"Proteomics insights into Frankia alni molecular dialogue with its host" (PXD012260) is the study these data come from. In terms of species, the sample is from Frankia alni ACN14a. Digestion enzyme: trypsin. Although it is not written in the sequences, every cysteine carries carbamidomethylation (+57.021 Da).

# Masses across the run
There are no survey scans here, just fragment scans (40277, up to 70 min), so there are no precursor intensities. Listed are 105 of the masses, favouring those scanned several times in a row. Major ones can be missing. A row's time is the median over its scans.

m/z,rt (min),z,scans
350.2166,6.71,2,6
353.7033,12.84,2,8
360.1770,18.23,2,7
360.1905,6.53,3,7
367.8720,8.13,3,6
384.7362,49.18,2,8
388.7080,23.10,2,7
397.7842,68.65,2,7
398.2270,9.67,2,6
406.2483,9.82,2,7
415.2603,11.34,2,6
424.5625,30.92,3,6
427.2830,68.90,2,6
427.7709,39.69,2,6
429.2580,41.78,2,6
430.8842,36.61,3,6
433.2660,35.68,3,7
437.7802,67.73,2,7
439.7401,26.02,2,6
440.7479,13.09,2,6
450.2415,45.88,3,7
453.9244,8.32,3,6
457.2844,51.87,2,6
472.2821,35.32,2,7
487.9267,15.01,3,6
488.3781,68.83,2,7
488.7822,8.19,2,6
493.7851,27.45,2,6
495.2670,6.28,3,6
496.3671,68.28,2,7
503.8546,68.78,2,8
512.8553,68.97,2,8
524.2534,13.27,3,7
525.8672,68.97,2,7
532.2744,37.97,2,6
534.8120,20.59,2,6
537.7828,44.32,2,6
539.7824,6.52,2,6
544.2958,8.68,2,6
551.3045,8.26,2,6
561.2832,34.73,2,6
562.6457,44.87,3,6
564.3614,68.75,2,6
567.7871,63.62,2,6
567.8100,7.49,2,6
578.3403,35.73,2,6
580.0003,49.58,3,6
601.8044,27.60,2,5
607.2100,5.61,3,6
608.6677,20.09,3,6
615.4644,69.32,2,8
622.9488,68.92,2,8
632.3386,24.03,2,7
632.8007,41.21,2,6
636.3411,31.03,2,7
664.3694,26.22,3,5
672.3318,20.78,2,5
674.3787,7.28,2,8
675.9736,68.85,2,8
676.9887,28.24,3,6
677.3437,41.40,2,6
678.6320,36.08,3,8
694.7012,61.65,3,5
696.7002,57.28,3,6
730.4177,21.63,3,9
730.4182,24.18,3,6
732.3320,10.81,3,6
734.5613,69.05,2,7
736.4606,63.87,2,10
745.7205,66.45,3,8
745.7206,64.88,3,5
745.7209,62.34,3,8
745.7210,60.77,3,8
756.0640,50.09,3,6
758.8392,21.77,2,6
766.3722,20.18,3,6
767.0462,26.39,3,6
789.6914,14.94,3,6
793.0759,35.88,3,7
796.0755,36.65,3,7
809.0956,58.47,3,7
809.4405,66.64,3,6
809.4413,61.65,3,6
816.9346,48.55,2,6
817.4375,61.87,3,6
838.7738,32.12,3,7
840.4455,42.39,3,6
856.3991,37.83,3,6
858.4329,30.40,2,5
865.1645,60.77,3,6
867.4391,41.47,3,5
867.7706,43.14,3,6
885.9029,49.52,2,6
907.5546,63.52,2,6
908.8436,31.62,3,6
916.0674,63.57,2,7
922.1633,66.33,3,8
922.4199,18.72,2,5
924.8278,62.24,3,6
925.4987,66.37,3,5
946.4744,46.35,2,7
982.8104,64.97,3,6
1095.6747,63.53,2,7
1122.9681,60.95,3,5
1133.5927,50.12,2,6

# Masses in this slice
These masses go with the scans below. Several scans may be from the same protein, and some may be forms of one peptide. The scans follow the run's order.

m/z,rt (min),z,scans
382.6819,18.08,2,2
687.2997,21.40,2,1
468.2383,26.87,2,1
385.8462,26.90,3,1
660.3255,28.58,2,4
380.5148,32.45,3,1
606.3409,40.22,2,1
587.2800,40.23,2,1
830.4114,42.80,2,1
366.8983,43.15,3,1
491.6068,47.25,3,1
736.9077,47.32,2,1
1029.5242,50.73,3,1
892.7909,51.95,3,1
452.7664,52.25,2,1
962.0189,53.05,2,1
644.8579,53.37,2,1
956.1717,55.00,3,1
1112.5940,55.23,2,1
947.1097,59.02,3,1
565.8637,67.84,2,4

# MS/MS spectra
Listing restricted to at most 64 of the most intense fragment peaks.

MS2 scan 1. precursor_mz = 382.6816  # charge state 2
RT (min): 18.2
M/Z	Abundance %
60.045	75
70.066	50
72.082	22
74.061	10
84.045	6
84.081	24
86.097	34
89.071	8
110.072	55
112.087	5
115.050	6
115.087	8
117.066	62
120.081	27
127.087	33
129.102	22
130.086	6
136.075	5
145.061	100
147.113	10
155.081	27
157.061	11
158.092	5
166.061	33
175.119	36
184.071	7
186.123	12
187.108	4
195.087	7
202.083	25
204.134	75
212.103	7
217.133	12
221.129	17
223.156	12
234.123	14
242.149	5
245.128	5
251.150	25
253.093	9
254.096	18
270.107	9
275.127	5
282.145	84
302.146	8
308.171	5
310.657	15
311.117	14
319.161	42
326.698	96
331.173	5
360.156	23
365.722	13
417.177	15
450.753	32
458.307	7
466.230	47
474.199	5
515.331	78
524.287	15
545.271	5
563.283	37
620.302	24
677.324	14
Labelled peaks: 60.05 a1 | 70.07 P immonium | 84.08 K-NH3 immonium | 115.05 internal-GG | 117.07 a2 | 120.08 F immonium | 127.09 internal-GP-CO | 129.10 y1-H2O | 130.09 y1-NH3 | 145.06 b2 | 147.11 y1 | 155.08 internal-GP | 184.07 b3-H2O | 186.12 y2-H2O | 187.11 y2-NH3 | 202.08 b3 | 204.13 y2 | 212.10 internal-GGP | 217.13 internal-PF-CO | 245.13 internal-PF | 282.15 y5^2+ | 302.15 y6-NH3^2+ | 310.66 y6^2+ | 319.16 y3 | 360.16 internal-PFD | 417.18 internal-GPFD | 466.23 y4 | 545.27 y5-H2O | 563.28 y5 | 620.30 y6 | 677.32 y7
Assignment: SGGPFDGK (near certain, 99%)

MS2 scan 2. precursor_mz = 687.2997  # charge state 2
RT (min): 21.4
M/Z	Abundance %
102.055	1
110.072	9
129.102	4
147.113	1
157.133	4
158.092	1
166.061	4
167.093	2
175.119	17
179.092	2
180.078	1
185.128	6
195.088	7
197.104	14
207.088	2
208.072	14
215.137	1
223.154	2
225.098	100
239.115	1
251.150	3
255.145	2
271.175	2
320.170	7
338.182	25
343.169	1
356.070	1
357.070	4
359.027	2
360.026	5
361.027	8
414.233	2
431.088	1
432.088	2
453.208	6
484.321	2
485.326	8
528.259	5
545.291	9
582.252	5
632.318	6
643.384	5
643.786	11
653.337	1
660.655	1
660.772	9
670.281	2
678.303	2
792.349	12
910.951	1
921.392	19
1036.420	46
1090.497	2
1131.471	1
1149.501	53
Labelled peaks: 102.06 E immonium | 110.07 H immonium | 158.09 y1-NH3 | 175.12 y1 | 197.10 a2 | 207.09 b2-H2O | 223.15 internal-HL-CO | 225.10 b2 | 251.15 internal-HL | 271.18 y2-NH3 | 320.17 b3-H2O | 338.18 b3 | 453.21 b4 | 528.26 y4-NH3 | 545.29 y4 | 582.25 b5 | 632.32 y5 | 643.79 y10^2+ | 792.35 y6 | 921.39 y7 | 1036.42 y8 | 1149.50 y9
Assignment: SHLDECSPCLR (near certain, 99%)

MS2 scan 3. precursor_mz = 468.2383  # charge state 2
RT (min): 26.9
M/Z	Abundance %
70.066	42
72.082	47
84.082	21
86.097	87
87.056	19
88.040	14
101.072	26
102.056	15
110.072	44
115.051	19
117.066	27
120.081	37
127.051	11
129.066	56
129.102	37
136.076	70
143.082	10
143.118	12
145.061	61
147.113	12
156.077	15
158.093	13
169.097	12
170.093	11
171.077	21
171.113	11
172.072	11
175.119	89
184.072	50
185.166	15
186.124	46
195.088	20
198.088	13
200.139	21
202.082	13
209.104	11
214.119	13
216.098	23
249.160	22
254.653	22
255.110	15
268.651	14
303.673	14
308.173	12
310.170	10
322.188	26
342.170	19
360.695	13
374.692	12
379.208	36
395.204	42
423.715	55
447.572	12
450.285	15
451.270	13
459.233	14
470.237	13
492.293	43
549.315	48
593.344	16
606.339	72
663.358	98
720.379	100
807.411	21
Labelled peaks: 86.10 L/I immonium | 87.06 internal-GG-CO | 101.07 a2 | 115.05 internal-GG | 117.07 internal-GS-CO | 120.08 F immonium | 127.05 internal-GS-H2O | 129.07 b2 | 143.12 internal-GL-CO | 145.06 internal-GS | 158.09 y1-NH3 | 171.11 internal-GL | 172.07 internal-GGG | 175.12 y1 | 184.07 internal-GSG-H2O | 198.09 b3-H2O | 202.08 internal-GSG | 216.10 b3 | 255.11 b4-H2O | 303.67 y6^2+ | 322.19 y2 | 360.70 y8^2+ | 395.20 y9-H2O^2+ | 423.72 y10-H2O^2+ | 459.23 precursor-H2O^2+ | 492.29 y4 | 549.32 y5 | 606.34 y6 | 663.36 y7 | 720.38 y8 | 807.41 y9
Assignment: AGSGGGGGLFR (near certain, 99%)

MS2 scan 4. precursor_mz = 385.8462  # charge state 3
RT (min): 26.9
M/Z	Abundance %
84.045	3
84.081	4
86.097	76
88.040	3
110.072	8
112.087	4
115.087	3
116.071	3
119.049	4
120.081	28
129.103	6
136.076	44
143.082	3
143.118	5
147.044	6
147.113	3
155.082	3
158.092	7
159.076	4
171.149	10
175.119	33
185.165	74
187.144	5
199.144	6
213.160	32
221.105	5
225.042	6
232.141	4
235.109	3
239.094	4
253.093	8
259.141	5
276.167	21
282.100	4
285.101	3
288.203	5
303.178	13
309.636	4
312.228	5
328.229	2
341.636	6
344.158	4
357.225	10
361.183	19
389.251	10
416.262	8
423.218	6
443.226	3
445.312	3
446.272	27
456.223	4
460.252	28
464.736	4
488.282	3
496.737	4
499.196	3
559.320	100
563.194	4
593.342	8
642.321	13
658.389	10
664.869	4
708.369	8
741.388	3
Labelled peaks: 86.10 L/I immonium | 88.04 D immonium | 110.07 H immonium | 112.09 R-NH3 immonium | 120.08 F immonium | 136.08 Y immonium | 158.09 y1-NH3 | 175.12 y1 | 259.14 y2-NH3 | 276.17 y2 | 282.10 b4^2+ | 389.25 y3 | 423.22 y7^2+ | 446.27 y4 | 464.74 y8-CH4SO^2+ | 496.74 y8^2+ | 499.20 b4-CH4SO | 563.19 b4 | 593.34 y5 | 708.37 y6
Assignment: YM[Oxidation]HDFGLTR (near certain, 99%)
Likely interfering peptide: LVVVGER (2+, m/z 386.24): 213.16 b2 | 312.23 b3 | 361.18 y3 | 460.25 y4 | 559.32 y5 | 658.39 y6

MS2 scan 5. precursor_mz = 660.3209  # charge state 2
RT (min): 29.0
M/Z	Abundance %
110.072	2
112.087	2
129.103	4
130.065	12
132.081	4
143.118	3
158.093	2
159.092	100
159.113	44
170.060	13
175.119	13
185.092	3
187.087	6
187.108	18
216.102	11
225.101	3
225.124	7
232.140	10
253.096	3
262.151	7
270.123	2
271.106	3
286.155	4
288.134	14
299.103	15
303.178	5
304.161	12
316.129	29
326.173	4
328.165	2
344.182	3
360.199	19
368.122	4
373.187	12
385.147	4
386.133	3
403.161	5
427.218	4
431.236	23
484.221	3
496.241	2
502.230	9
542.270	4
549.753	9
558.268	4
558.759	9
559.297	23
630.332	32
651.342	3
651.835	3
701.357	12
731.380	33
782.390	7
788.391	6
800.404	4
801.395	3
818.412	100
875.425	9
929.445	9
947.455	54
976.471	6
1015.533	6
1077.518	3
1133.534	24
Labelled peaks: 112.09 R-NH3 immonium | 158.09 y1-NH3 | 159.09 W immonium | 159.11 a2 | 175.12 y1 | 187.11 b2 | 232.14 y2 | 286.16 y3-NH3 | 288.13 internal-WE-CO | 303.18 y3 | 316.13 internal-WE | 360.20 y4 | 373.19 b3 | 403.16 internal-WES | 431.24 y5 | 484.22 b4-H2O | 502.23 b4 | 542.27 y6-NH3 | 558.27 y11-H2O^2+ | 558.76 y11-NH3^2+ | 559.30 y6 | 630.33 y7 | 731.38 y8 | 800.40 y9-H2O | 818.41 y9 | 929.45 y10-H2O | 947.46 y10 | 1133.53 y11
Assignment: SVWESTAQAGAGR (near certain, 99%)

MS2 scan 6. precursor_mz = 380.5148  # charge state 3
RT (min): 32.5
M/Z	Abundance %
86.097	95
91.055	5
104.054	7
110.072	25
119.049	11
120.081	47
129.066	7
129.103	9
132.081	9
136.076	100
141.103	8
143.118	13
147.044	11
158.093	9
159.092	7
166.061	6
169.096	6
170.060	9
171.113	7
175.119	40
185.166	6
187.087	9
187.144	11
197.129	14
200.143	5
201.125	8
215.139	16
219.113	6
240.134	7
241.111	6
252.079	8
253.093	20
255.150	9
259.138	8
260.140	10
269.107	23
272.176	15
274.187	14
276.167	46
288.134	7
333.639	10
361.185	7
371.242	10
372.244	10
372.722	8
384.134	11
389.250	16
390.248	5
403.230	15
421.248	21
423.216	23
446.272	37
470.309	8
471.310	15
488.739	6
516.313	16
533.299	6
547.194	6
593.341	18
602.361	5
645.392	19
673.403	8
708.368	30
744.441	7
Against scan 4, this peptide measures about 15.99 Da lighter. Recurring here: that scan's y1, y2, y3, y4, y5, y6 and y7^2+. Moved by the same mass, divided by the ion's charge: scan 4's b4 to 547.19, y8^2+ to 488.74.
Labelled peaks: 86.10 L/I immonium | 104.05 M immonium | 110.07 H immonium | 120.08 F immonium | 136.08 Y immonium | 143.12 internal-GL-CO | 158.09 y1-NH3 | 171.11 internal-GL | 175.12 y1 | 187.14 internal-LT-CO | 197.13 internal-LT-H2O | 215.14 internal-LT | 241.11 internal-MH-CO | 253.09 internal-HD | 259.14 y2-NH3 | 269.11 internal-MH | 276.17 y2 | 371.24 y3-H2O | 384.13 internal-MHD | 389.25 y3 | 423.22 y7^2+ | 446.27 y4 | 488.74 y8^2+ | 547.19 b4 | 593.34 y5 | 708.37 y6
Assignment: YMHDFGLTR (near certain, 99%)

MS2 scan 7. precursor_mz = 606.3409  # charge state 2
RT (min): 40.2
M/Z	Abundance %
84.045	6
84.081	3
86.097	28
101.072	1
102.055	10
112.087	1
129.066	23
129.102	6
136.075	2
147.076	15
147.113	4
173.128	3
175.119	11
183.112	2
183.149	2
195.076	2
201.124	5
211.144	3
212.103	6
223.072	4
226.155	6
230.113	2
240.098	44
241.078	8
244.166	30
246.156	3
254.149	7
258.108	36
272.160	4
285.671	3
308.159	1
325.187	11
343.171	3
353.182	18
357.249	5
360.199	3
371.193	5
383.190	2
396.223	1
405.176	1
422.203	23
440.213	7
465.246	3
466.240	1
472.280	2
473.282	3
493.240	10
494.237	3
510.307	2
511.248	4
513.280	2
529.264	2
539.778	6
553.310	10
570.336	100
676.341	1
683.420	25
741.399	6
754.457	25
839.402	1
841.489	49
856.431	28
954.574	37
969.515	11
Labelled peaks: 84.05 E-H2O immonium | 86.10 L/I immonium | 101.07 Q immonium | 102.06 a1 | 112.09 R-NH3 immonium | 173.13 internal-LS-CO | 175.12 y1 | 183.11 internal-LS-H2O | 183.15 internal-IP-CO | 201.12 internal-LS | 211.14 internal-IP | 230.11 a2 | 240.10 b2-H2O | 246.16 y2 | 254.15 internal-LSA-H2O | 258.11 b2 | 272.16 internal-LSA | 285.67 y5^2+ | 325.19 internal-PLN | 343.17 y3-NH3 | 353.18 b3-H2O | 360.20 y3 | 371.19 b3 | 396.22 internal-PLNA | 440.21 b4-H2O | 473.28 y4 | 511.25 b5-H2O | 529.26 b5 | 553.31 y5-NH3 | 570.34 y5 | 683.42 y6 | 754.46 y7 | 841.49 y8 | 954.57 y9
Assignment: EQLSAIPLNAR (near certain, 99%)
Likely interfering peptide: RIVWADDLPK (2+, m/z 606.84): 147.11 y1 | 244.17 y2 | 357.25 y3 | 472.28 y4 | 741.40 b6 | 856.43 b7 | 969.52 b8

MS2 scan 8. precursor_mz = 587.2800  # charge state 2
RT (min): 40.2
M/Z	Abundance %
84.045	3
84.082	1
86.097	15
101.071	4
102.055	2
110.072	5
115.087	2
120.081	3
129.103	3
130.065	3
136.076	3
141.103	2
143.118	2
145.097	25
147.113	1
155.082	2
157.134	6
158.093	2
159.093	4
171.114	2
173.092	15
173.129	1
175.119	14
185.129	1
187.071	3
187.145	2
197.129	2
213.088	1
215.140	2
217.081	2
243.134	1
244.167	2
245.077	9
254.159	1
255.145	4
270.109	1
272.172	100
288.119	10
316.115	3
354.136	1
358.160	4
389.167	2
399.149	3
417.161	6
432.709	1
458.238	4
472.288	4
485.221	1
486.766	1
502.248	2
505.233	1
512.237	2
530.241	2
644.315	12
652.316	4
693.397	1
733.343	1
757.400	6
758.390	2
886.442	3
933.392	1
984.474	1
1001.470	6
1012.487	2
Labelled peaks: 84.05 E-H2O immonium | 86.10 L/I immonium | 102.06 E immonium | 145.10 a2 | 155.08 b2-H2O | 158.09 y1-NH3 | 159.09 W immonium | 173.09 b2 | 175.12 y1 | 187.07 internal-AD | 213.09 internal-DP | 215.14 internal-EL-CO | 217.08 internal-DE-CO | 243.13 internal-EL | 245.08 internal-DE | 254.16 y2-H2O | 255.15 y2-NH3 | 270.11 b3-H2O | 272.17 y2 | 288.12 b3 | 316.12 internal-ADE | 358.16 internal-DEL | 389.17 a4 | 399.15 b4-H2O | 417.16 b4 | 458.24 y4 | 502.25 a5 | 512.24 b5-H2O | 530.24 b5 | 644.32 y5 | 757.40 y6 | 886.44 y7 | 1001.47 y8
Assignment: TADELWADPR (near certain, 99%)

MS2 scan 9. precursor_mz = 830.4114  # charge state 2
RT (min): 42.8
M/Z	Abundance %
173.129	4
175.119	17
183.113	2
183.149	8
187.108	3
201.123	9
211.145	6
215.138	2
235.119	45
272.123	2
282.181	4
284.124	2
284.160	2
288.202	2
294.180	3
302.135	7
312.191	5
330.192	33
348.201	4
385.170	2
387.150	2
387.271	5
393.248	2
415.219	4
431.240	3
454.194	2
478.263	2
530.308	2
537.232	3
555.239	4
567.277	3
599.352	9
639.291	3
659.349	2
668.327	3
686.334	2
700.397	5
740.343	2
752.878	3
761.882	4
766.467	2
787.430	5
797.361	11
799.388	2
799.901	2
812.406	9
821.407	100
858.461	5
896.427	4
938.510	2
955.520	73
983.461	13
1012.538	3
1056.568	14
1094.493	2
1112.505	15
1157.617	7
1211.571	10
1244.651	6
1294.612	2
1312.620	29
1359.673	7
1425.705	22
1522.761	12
Labelled peaks: 175.12 y1 | 183.15 internal-PL-CO | 187.11 internal-SV | 211.15 internal-PL | 215.14 internal-LT | 235.12 b2 | 294.18 internal-PLT-H2O | 312.19 internal-PLT | 330.19 b3-H2O | 348.20 b3 | 431.24 b4-H2O | 530.31 b5-H2O | 639.29 y5 | 659.35 b6-H2O | 740.34 y6 | 752.88 y14-H2O^2+ | 761.88 y14^2+ | 797.36 y7 | 821.41 precursor-H2O^2+ | 896.43 y8 | 983.46 y9 | 1094.49 y10-H2O | 1112.51 y10 | 1211.57 y11 | 1294.61 y12-H2O | 1312.62 y12 | 1425.71 y13 | 1522.76 y14
Assignment: HPLTVESVGTGMFER (near certain, 99%)
Likely interfering peptide: LSVDSTTPASTPDVLR (2+, m/z 829.93): 201.12 b2 | 288.20 y2 | 387.27 y3 | 415.22 b4 | 599.35 y5 | 700.40 y6 | 787.43 y7 | 955.52 y9 | 1056.57 y10 | 1157.62 y11 | 1244.65 y12 | 1359.67 y13

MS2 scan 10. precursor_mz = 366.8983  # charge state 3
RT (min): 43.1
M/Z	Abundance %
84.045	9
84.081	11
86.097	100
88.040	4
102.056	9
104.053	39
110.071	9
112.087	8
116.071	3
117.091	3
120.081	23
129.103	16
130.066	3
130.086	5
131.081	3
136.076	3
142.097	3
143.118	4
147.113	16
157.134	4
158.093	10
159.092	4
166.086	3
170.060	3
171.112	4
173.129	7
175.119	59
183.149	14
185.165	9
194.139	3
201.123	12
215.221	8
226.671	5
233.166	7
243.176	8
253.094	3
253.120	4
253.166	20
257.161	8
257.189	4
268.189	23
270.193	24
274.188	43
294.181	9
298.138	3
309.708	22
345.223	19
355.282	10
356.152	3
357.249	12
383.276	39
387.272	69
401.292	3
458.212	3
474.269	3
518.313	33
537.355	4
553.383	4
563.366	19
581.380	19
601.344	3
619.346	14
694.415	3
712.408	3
Labelled peaks: 86.10 L/I immonium | 104.05 M immonium | 112.09 R-NH3 immonium | 158.09 y1-NH3 | 175.12 y1 | 194.14 y3^2+ | 253.17 b2-NH3 | 257.16 y2-NH3 | 270.19 b2 | 274.19 y2 | 355.28 a3 | 383.28 b3 | 387.27 y3 | 518.31 y4 | 553.38 a5 | 563.37 b5-H2O | 581.38 b5 | 601.34 y5-H2O | 694.42 b6-H2O
Assignment: LRIPTMLVR (near certain, 99%)

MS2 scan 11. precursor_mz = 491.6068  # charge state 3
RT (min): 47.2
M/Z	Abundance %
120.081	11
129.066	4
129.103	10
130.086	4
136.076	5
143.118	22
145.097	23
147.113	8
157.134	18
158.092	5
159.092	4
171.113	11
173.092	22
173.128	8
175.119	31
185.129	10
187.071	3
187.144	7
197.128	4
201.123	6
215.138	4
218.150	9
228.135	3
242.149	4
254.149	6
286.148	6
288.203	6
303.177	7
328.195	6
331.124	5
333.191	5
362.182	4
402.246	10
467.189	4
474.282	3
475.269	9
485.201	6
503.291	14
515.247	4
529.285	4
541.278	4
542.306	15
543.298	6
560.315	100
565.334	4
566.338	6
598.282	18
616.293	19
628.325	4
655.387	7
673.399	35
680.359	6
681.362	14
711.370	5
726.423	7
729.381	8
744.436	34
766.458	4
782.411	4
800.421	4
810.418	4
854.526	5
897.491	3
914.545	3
Labelled peaks: 129.07 internal-AG | 143.12 internal-GI-CO | 145.10 a2 | 157.13 internal-AL-CO | 158.09 y1-NH3 | 171.11 internal-GI | 173.09 b2 | 173.13 internal-LS-CO | 175.12 y1 | 185.13 internal-AL | 187.07 internal-DA | 201.12 internal-LS | 228.14 internal-VQ | 242.15 internal-AGI | 286.15 y2-NH3 | 303.18 y2 | 328.20 y6-H2O^2+ | 331.12 internal-SDAG | 402.25 y3 | 503.29 y4 | 542.31 y5-H2O | 560.32 y5 | 598.28 b7-H2O | 616.29 b7 | 655.39 y6-H2O | 673.40 y6 | 711.37 b8-H2O | 726.42 y7-H2O | 729.38 b8 | 744.44 y7 | 782.41 b9-H2O | 800.42 b9 | 914.55 y9
Assignment: TALSDAGIALGTVQR (near certain, 99%)

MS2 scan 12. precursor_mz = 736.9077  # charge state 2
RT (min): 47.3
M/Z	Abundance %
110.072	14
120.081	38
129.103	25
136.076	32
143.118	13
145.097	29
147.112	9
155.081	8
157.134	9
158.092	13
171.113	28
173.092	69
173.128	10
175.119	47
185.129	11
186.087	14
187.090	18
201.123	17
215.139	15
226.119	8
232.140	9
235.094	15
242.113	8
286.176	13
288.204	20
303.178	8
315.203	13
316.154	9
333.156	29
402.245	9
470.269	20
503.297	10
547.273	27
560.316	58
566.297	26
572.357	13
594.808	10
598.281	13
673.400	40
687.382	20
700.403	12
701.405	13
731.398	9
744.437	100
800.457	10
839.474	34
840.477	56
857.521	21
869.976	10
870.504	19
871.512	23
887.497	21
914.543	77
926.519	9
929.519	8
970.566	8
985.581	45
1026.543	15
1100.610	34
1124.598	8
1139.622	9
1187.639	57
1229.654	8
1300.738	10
Same neutral mass as scan 11, in a different charge state and at about the same time. The peaks in common include scan 11's y1, y2, y3, y4, y5, y6, y7 and y9.
Labelled peaks: 143.12 internal-GI-CO | 145.10 a2 | 155.08 b2-H2O | 157.13 internal-AL-CO | 158.09 y1-NH3 | 171.11 internal-GI | 173.09 b2 | 173.13 internal-LS-CO | 175.12 y1 | 185.13 internal-AL | 201.12 internal-LS | 286.18 b3 | 303.18 y2 | 402.25 y3 | 503.30 y4 | 560.32 y5 | 598.28 b7-H2O | 673.40 y6 | 744.44 y7 | 857.52 y8 | 914.54 y9 | 985.58 y10 | 1100.61 y11 | 1187.64 y12
Assignment: TALSDAGIALGTVQR (near certain, 99%)

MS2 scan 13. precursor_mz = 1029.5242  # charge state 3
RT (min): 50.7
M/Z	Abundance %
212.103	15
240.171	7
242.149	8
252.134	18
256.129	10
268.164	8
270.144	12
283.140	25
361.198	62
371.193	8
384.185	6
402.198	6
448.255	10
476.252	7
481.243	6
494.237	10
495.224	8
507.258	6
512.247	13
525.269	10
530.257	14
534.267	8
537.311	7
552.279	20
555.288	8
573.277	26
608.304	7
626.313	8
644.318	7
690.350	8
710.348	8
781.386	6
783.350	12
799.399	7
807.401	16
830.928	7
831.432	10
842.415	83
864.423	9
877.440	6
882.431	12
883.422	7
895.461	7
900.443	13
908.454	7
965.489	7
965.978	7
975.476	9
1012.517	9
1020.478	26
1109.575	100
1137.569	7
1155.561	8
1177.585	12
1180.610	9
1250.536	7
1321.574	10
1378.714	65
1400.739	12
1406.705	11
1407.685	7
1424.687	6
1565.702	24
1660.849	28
Labelled peaks: no ion series assigned
Assignment: none found

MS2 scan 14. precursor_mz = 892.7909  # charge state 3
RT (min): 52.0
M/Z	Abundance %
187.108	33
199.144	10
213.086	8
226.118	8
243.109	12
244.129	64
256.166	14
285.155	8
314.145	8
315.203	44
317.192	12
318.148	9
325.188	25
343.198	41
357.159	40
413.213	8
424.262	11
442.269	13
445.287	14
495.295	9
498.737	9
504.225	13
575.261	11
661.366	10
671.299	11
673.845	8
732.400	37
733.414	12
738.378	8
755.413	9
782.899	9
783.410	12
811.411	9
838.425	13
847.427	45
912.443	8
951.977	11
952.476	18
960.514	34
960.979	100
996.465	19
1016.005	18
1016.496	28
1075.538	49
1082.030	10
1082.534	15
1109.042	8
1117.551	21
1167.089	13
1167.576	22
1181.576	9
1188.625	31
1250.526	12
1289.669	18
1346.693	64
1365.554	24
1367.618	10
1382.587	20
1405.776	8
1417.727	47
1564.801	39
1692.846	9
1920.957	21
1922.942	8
Labelled peaks: no ion series assigned
Assignment: unassigned

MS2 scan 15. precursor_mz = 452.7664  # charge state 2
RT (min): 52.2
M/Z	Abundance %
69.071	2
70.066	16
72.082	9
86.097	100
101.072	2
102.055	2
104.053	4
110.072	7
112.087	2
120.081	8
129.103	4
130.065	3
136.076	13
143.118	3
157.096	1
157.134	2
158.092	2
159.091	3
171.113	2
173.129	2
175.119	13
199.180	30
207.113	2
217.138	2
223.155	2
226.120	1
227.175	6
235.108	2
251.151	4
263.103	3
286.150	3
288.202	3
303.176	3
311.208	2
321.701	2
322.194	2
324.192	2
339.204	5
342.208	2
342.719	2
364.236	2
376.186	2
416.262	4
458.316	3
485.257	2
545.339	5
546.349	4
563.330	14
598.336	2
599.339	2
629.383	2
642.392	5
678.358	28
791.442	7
Labelled peaks: 86.10 L/I immonium | 101.07 Q immonium | 112.09 R-NH3 immonium | 120.08 F immonium | 158.09 y1-NH3 | 175.12 y1 | 199.18 a2 | 227.18 b2 | 235.11 internal-DF-CO | 263.10 internal-DF | 286.15 y2-NH3 | 303.18 y2 | 324.19 b3-H2O | 376.19 internal-LDF | 416.26 y3 | 563.33 y4 | 678.36 y5 | 791.44 y6
Assignment: ILDFLQR (near certain, 99%)

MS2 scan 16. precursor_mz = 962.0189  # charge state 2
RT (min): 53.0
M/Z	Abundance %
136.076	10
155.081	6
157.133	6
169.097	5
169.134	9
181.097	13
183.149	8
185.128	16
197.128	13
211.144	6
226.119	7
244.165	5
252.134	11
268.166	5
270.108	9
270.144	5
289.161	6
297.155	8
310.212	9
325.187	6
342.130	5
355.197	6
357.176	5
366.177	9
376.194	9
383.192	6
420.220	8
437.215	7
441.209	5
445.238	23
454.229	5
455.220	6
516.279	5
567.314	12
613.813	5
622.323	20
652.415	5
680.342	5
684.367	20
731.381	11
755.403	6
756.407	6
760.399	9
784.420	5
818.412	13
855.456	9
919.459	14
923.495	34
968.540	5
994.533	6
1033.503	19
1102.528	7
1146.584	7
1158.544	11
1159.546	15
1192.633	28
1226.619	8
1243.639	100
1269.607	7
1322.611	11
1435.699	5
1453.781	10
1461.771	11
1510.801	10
Labelled peaks: 157.13 a2 | 185.13 b2 | 268.17 internal-GPL | 270.11 internal-DGP | 289.16 y3 | 325.19 internal-PLN | 357.18 internal-ALDG | 376.19 y4 | 383.19 internal-LDGP | 567.31 b6 | 613.81 y13-NH3^2+ | 622.32 y13^2+ | 731.38 y8 | 818.41 y9 | 919.46 y10 | 1033.50 y11 | 1146.58 y12 | 1226.62 y13-NH3 | 1243.64 y13 | 1453.78 y15 | 1510.80 y16
Assignment: IALDGPLPLNTSGGQLSGGR (near certain, 99%)
Likely interfering peptide: GAYPVLYGPDEPFAPGGSK (2+, m/z 961.47): 445.24 y5 | 516.28 y6 | 760.40 y8 | 1158.54 y12

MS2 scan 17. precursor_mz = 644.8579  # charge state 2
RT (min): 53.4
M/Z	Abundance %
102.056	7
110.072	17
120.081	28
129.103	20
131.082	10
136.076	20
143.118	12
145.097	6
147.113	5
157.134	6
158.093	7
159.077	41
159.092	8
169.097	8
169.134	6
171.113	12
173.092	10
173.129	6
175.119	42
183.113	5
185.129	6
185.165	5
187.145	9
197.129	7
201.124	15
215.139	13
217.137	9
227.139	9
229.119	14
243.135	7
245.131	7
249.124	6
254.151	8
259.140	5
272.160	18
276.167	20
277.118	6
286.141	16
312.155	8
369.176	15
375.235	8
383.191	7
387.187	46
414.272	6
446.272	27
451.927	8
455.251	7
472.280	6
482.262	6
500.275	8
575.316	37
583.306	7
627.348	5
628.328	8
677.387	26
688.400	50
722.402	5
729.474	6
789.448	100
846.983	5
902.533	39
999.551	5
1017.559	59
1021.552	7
Labelled peaks: 102.06 E immonium | 131.08 a2 | 143.12 internal-GL-CO | 158.09 y1-NH3 | 159.08 b2 | 171.11 internal-GL | 173.13 internal-VT-CO | 175.12 y1 | 183.11 internal-VT-H2O | 187.15 internal-LT-CO | 197.13 internal-LT-H2O | 201.12 internal-VT | 215.14 internal-LT | 229.12 internal-LD | 243.14 internal-IE | 254.15 b3-H2O | 259.14 y2-NH3 | 272.16 b3 | 276.17 y2 | 286.14 internal-GLD | 369.18 b4-H2O | 375.24 y3 | 387.19 b4 | 446.27 y4 | 472.28 a5 | 482.26 b5-H2O | 500.28 b5 | 575.32 y5 | 583.31 b6-H2O | 688.40 y6 | 789.45 y7 | 902.53 y8 | 999.55 y9-H2O | 1017.56 y9
Assignment: TGLDLTIEAVTR (near certain, 99%)

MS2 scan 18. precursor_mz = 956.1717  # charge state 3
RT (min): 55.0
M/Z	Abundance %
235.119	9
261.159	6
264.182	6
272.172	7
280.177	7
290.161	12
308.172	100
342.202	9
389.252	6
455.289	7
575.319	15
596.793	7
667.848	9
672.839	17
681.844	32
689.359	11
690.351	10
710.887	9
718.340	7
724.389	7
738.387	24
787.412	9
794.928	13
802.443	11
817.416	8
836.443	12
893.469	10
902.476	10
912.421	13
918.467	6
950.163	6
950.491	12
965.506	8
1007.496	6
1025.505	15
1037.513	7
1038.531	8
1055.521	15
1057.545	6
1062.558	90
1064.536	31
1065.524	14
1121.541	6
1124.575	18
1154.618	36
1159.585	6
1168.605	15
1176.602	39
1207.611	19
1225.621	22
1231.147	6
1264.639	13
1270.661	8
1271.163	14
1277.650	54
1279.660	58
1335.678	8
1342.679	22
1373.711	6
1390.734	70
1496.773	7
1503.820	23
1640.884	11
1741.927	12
Labelled peaks: no ion series assigned
Assignment: no peptide assigned

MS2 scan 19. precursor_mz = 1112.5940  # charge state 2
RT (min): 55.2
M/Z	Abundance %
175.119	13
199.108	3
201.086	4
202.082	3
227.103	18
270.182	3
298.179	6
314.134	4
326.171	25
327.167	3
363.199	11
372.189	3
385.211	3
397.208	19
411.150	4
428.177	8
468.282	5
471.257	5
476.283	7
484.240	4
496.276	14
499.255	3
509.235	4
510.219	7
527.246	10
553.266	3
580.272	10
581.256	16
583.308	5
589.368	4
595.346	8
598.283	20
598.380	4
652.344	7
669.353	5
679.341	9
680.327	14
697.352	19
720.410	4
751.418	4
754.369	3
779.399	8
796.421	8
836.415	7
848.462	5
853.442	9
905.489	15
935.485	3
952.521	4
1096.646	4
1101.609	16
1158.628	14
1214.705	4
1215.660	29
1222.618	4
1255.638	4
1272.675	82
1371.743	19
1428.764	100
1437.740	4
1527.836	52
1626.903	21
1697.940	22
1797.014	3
Labelled peaks: 175.12 y1 | 199.11 internal-PE-CO | 202.08 b2 | 227.10 internal-PE | 270.18 internal-VAV | 314.13 internal-SPE | 326.17 internal-PEV | 363.20 y3 | 397.21 internal-PEVA | 411.15 b4-NH3 | 428.18 b4 | 476.28 y4 | 496.28 internal-PEVAV | 499.26 a5 | 509.24 b5-H2O | 510.22 b5-NH3 | 527.25 b5 | 580.27 b6-H2O | 581.26 b6-NH3 | 589.37 y5 | 595.35 internal-PEVAVV | 598.28 b6 | 669.35 a7 | 679.34 b7-H2O | 680.33 b7-NH3 | 697.35 b7 | 720.41 y6 | 779.40 b8-NH3 | 796.42 b8 | 836.42 b9-NH3 | 848.46 y8 | 853.44 b9 | 905.49 y9 | 935.49 b10-NH3 | 1101.61 y11 | 1158.63 y12 | 1215.66 y13 | 1255.64 y14-NH3 | 1272.68 y14 | 1371.74 y15 | 1428.76 y16 | 1527.84 y17 | 1626.90 y18 | 1697.94 y19 | 1797.01 y20
Assignment: NSPEVAVVGVGGGPVGGAMLLSTR (near certain, 99%)

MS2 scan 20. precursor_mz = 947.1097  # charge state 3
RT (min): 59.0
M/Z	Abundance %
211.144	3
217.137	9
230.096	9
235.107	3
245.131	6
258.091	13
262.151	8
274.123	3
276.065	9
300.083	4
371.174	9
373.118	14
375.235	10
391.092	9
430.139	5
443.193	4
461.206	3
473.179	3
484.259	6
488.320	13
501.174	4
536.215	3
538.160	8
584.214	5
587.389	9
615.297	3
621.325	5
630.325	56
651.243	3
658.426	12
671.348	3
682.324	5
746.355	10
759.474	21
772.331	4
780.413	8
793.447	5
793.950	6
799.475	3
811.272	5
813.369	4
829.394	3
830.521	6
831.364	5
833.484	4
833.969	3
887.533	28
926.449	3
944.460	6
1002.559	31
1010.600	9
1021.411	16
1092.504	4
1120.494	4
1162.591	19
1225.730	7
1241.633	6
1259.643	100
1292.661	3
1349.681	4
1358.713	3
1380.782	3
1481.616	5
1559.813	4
Labelled peaks: 211.14 internal-PL | 217.14 a2 | 230.10 internal-PC-CO | 245.13 b2 | 258.09 internal-PC | 262.15 y2 | 274.12 internal-LC | 276.07 internal-DC | 371.17 internal-PLC | 373.12 internal-PCD | 375.24 y3 | 391.09 internal-DCD | 430.14 internal-PCDG | 443.19 b4-H2O | 461.21 b4 | 484.26 internal-PLCL | 488.32 y4 | 501.17 internal-PCDGA | 536.22 internal-CLFD | 538.16 internal-FDCD | 587.39 y5 | 621.33 y12-H2O^2+ | 630.33 y12^2+ | 658.43 y6 | 671.35 b6 | 746.36 internal-PLCLFD | 759.47 y7 | 813.37 b7-H2O | 887.53 y9 | 926.45 b8-H2O | 944.46 b8 | 1002.56 y10 | 1162.59 y11 | 1241.63 y12-H2O | 1259.64 y12 | 1358.71 y13 | 1481.62 b12
Assignment: MISEPLCLFDCDVPCDGATAVIISR (near certain, 99%)

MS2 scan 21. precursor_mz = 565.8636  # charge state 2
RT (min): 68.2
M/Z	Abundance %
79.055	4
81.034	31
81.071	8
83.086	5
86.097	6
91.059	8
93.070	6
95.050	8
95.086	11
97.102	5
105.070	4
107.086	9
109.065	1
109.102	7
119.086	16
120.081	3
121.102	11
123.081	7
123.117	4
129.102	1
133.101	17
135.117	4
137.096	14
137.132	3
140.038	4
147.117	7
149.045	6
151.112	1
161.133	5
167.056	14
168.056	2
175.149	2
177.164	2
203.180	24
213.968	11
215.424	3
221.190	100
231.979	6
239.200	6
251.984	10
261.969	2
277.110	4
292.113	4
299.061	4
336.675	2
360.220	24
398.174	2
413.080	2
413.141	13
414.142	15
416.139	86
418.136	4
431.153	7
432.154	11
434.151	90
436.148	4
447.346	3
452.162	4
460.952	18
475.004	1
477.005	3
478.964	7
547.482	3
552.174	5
Labelled peaks: no ion series assigned
Assignment: not identified

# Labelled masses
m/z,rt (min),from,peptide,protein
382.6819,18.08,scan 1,SGGPFDGK,ditF
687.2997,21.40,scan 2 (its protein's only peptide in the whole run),SHLDECSPCLR,Anti-sigma factor (Partial) (Q0RD40) (rests on one peptide)
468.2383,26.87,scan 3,AGSGGGGGLFR,Mechanosensitive ion channel protein (Q0RPN1)
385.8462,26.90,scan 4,YM[Oxidation]HDFGLTR,ditF
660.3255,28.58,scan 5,SVWESTAQAGAGR,ditF
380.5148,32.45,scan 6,YMHDFGLTR,ditF
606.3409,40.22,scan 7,EQLSAIPLNAR,ditF
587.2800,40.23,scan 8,TADELWADPR,Mechanosensitive ion channel protein (Q0RPN1)
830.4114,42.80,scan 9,HPLTVESVGTGMFER,ditF
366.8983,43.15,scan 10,LRIPTMLVR,Non-haem bromoperoxidase (Bromide peroxidase) (Q0RSS8)
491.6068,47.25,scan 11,TALSDAGIALGTVQR,Mechanosensitive ion channel protein (Q0RPN1)
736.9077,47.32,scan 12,TALSDAGIALGTVQR,Mechanosensitive ion channel protein (Q0RPN1)
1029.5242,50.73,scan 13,no label,-
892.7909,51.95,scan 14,no label,-
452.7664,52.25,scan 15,ILDFLQR,Non-haem bromoperoxidase (Bromide peroxidase) (Q0RSS8)
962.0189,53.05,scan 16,IALDGPLPLNTSGGQLSGGR,ditF
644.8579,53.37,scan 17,TGLDLTIEAVTR,ditF
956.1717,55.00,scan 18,no label,-
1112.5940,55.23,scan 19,NSPEVAVVGVGGGPVGGAMLLSTR,ditF
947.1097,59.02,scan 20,MISEPLCLFDCDVPCDGATAVIISR,ditF
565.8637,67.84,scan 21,no label,-

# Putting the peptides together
- Scans 1, 4, 5, 6, 7, 9, 16, 17, 19 and 20: 9 peptides of Diterpenoid dioxygenase (ditF, Q0RK23). These scans cover residues 2-9, 27-38, 118-130, 166-185, 210-234, 244-258, 328-347 and 372-395 of its 395 residues.
- Scans 3, 8, 11 and 12: 3 peptides of Mechanosensitive ion channel protein (FRAAL1849, Q0RPN1). These scans cover residues 131-141, 309-318 and 366-380 of its 430 residues.
- Scans 10 and 15: 2 peptides of Non-haem bromoperoxidase (Bromide peroxidase) (FRAAL0708, Q0RSS8). These scans cover residues 239-247 and 293-299 of its 311 residues.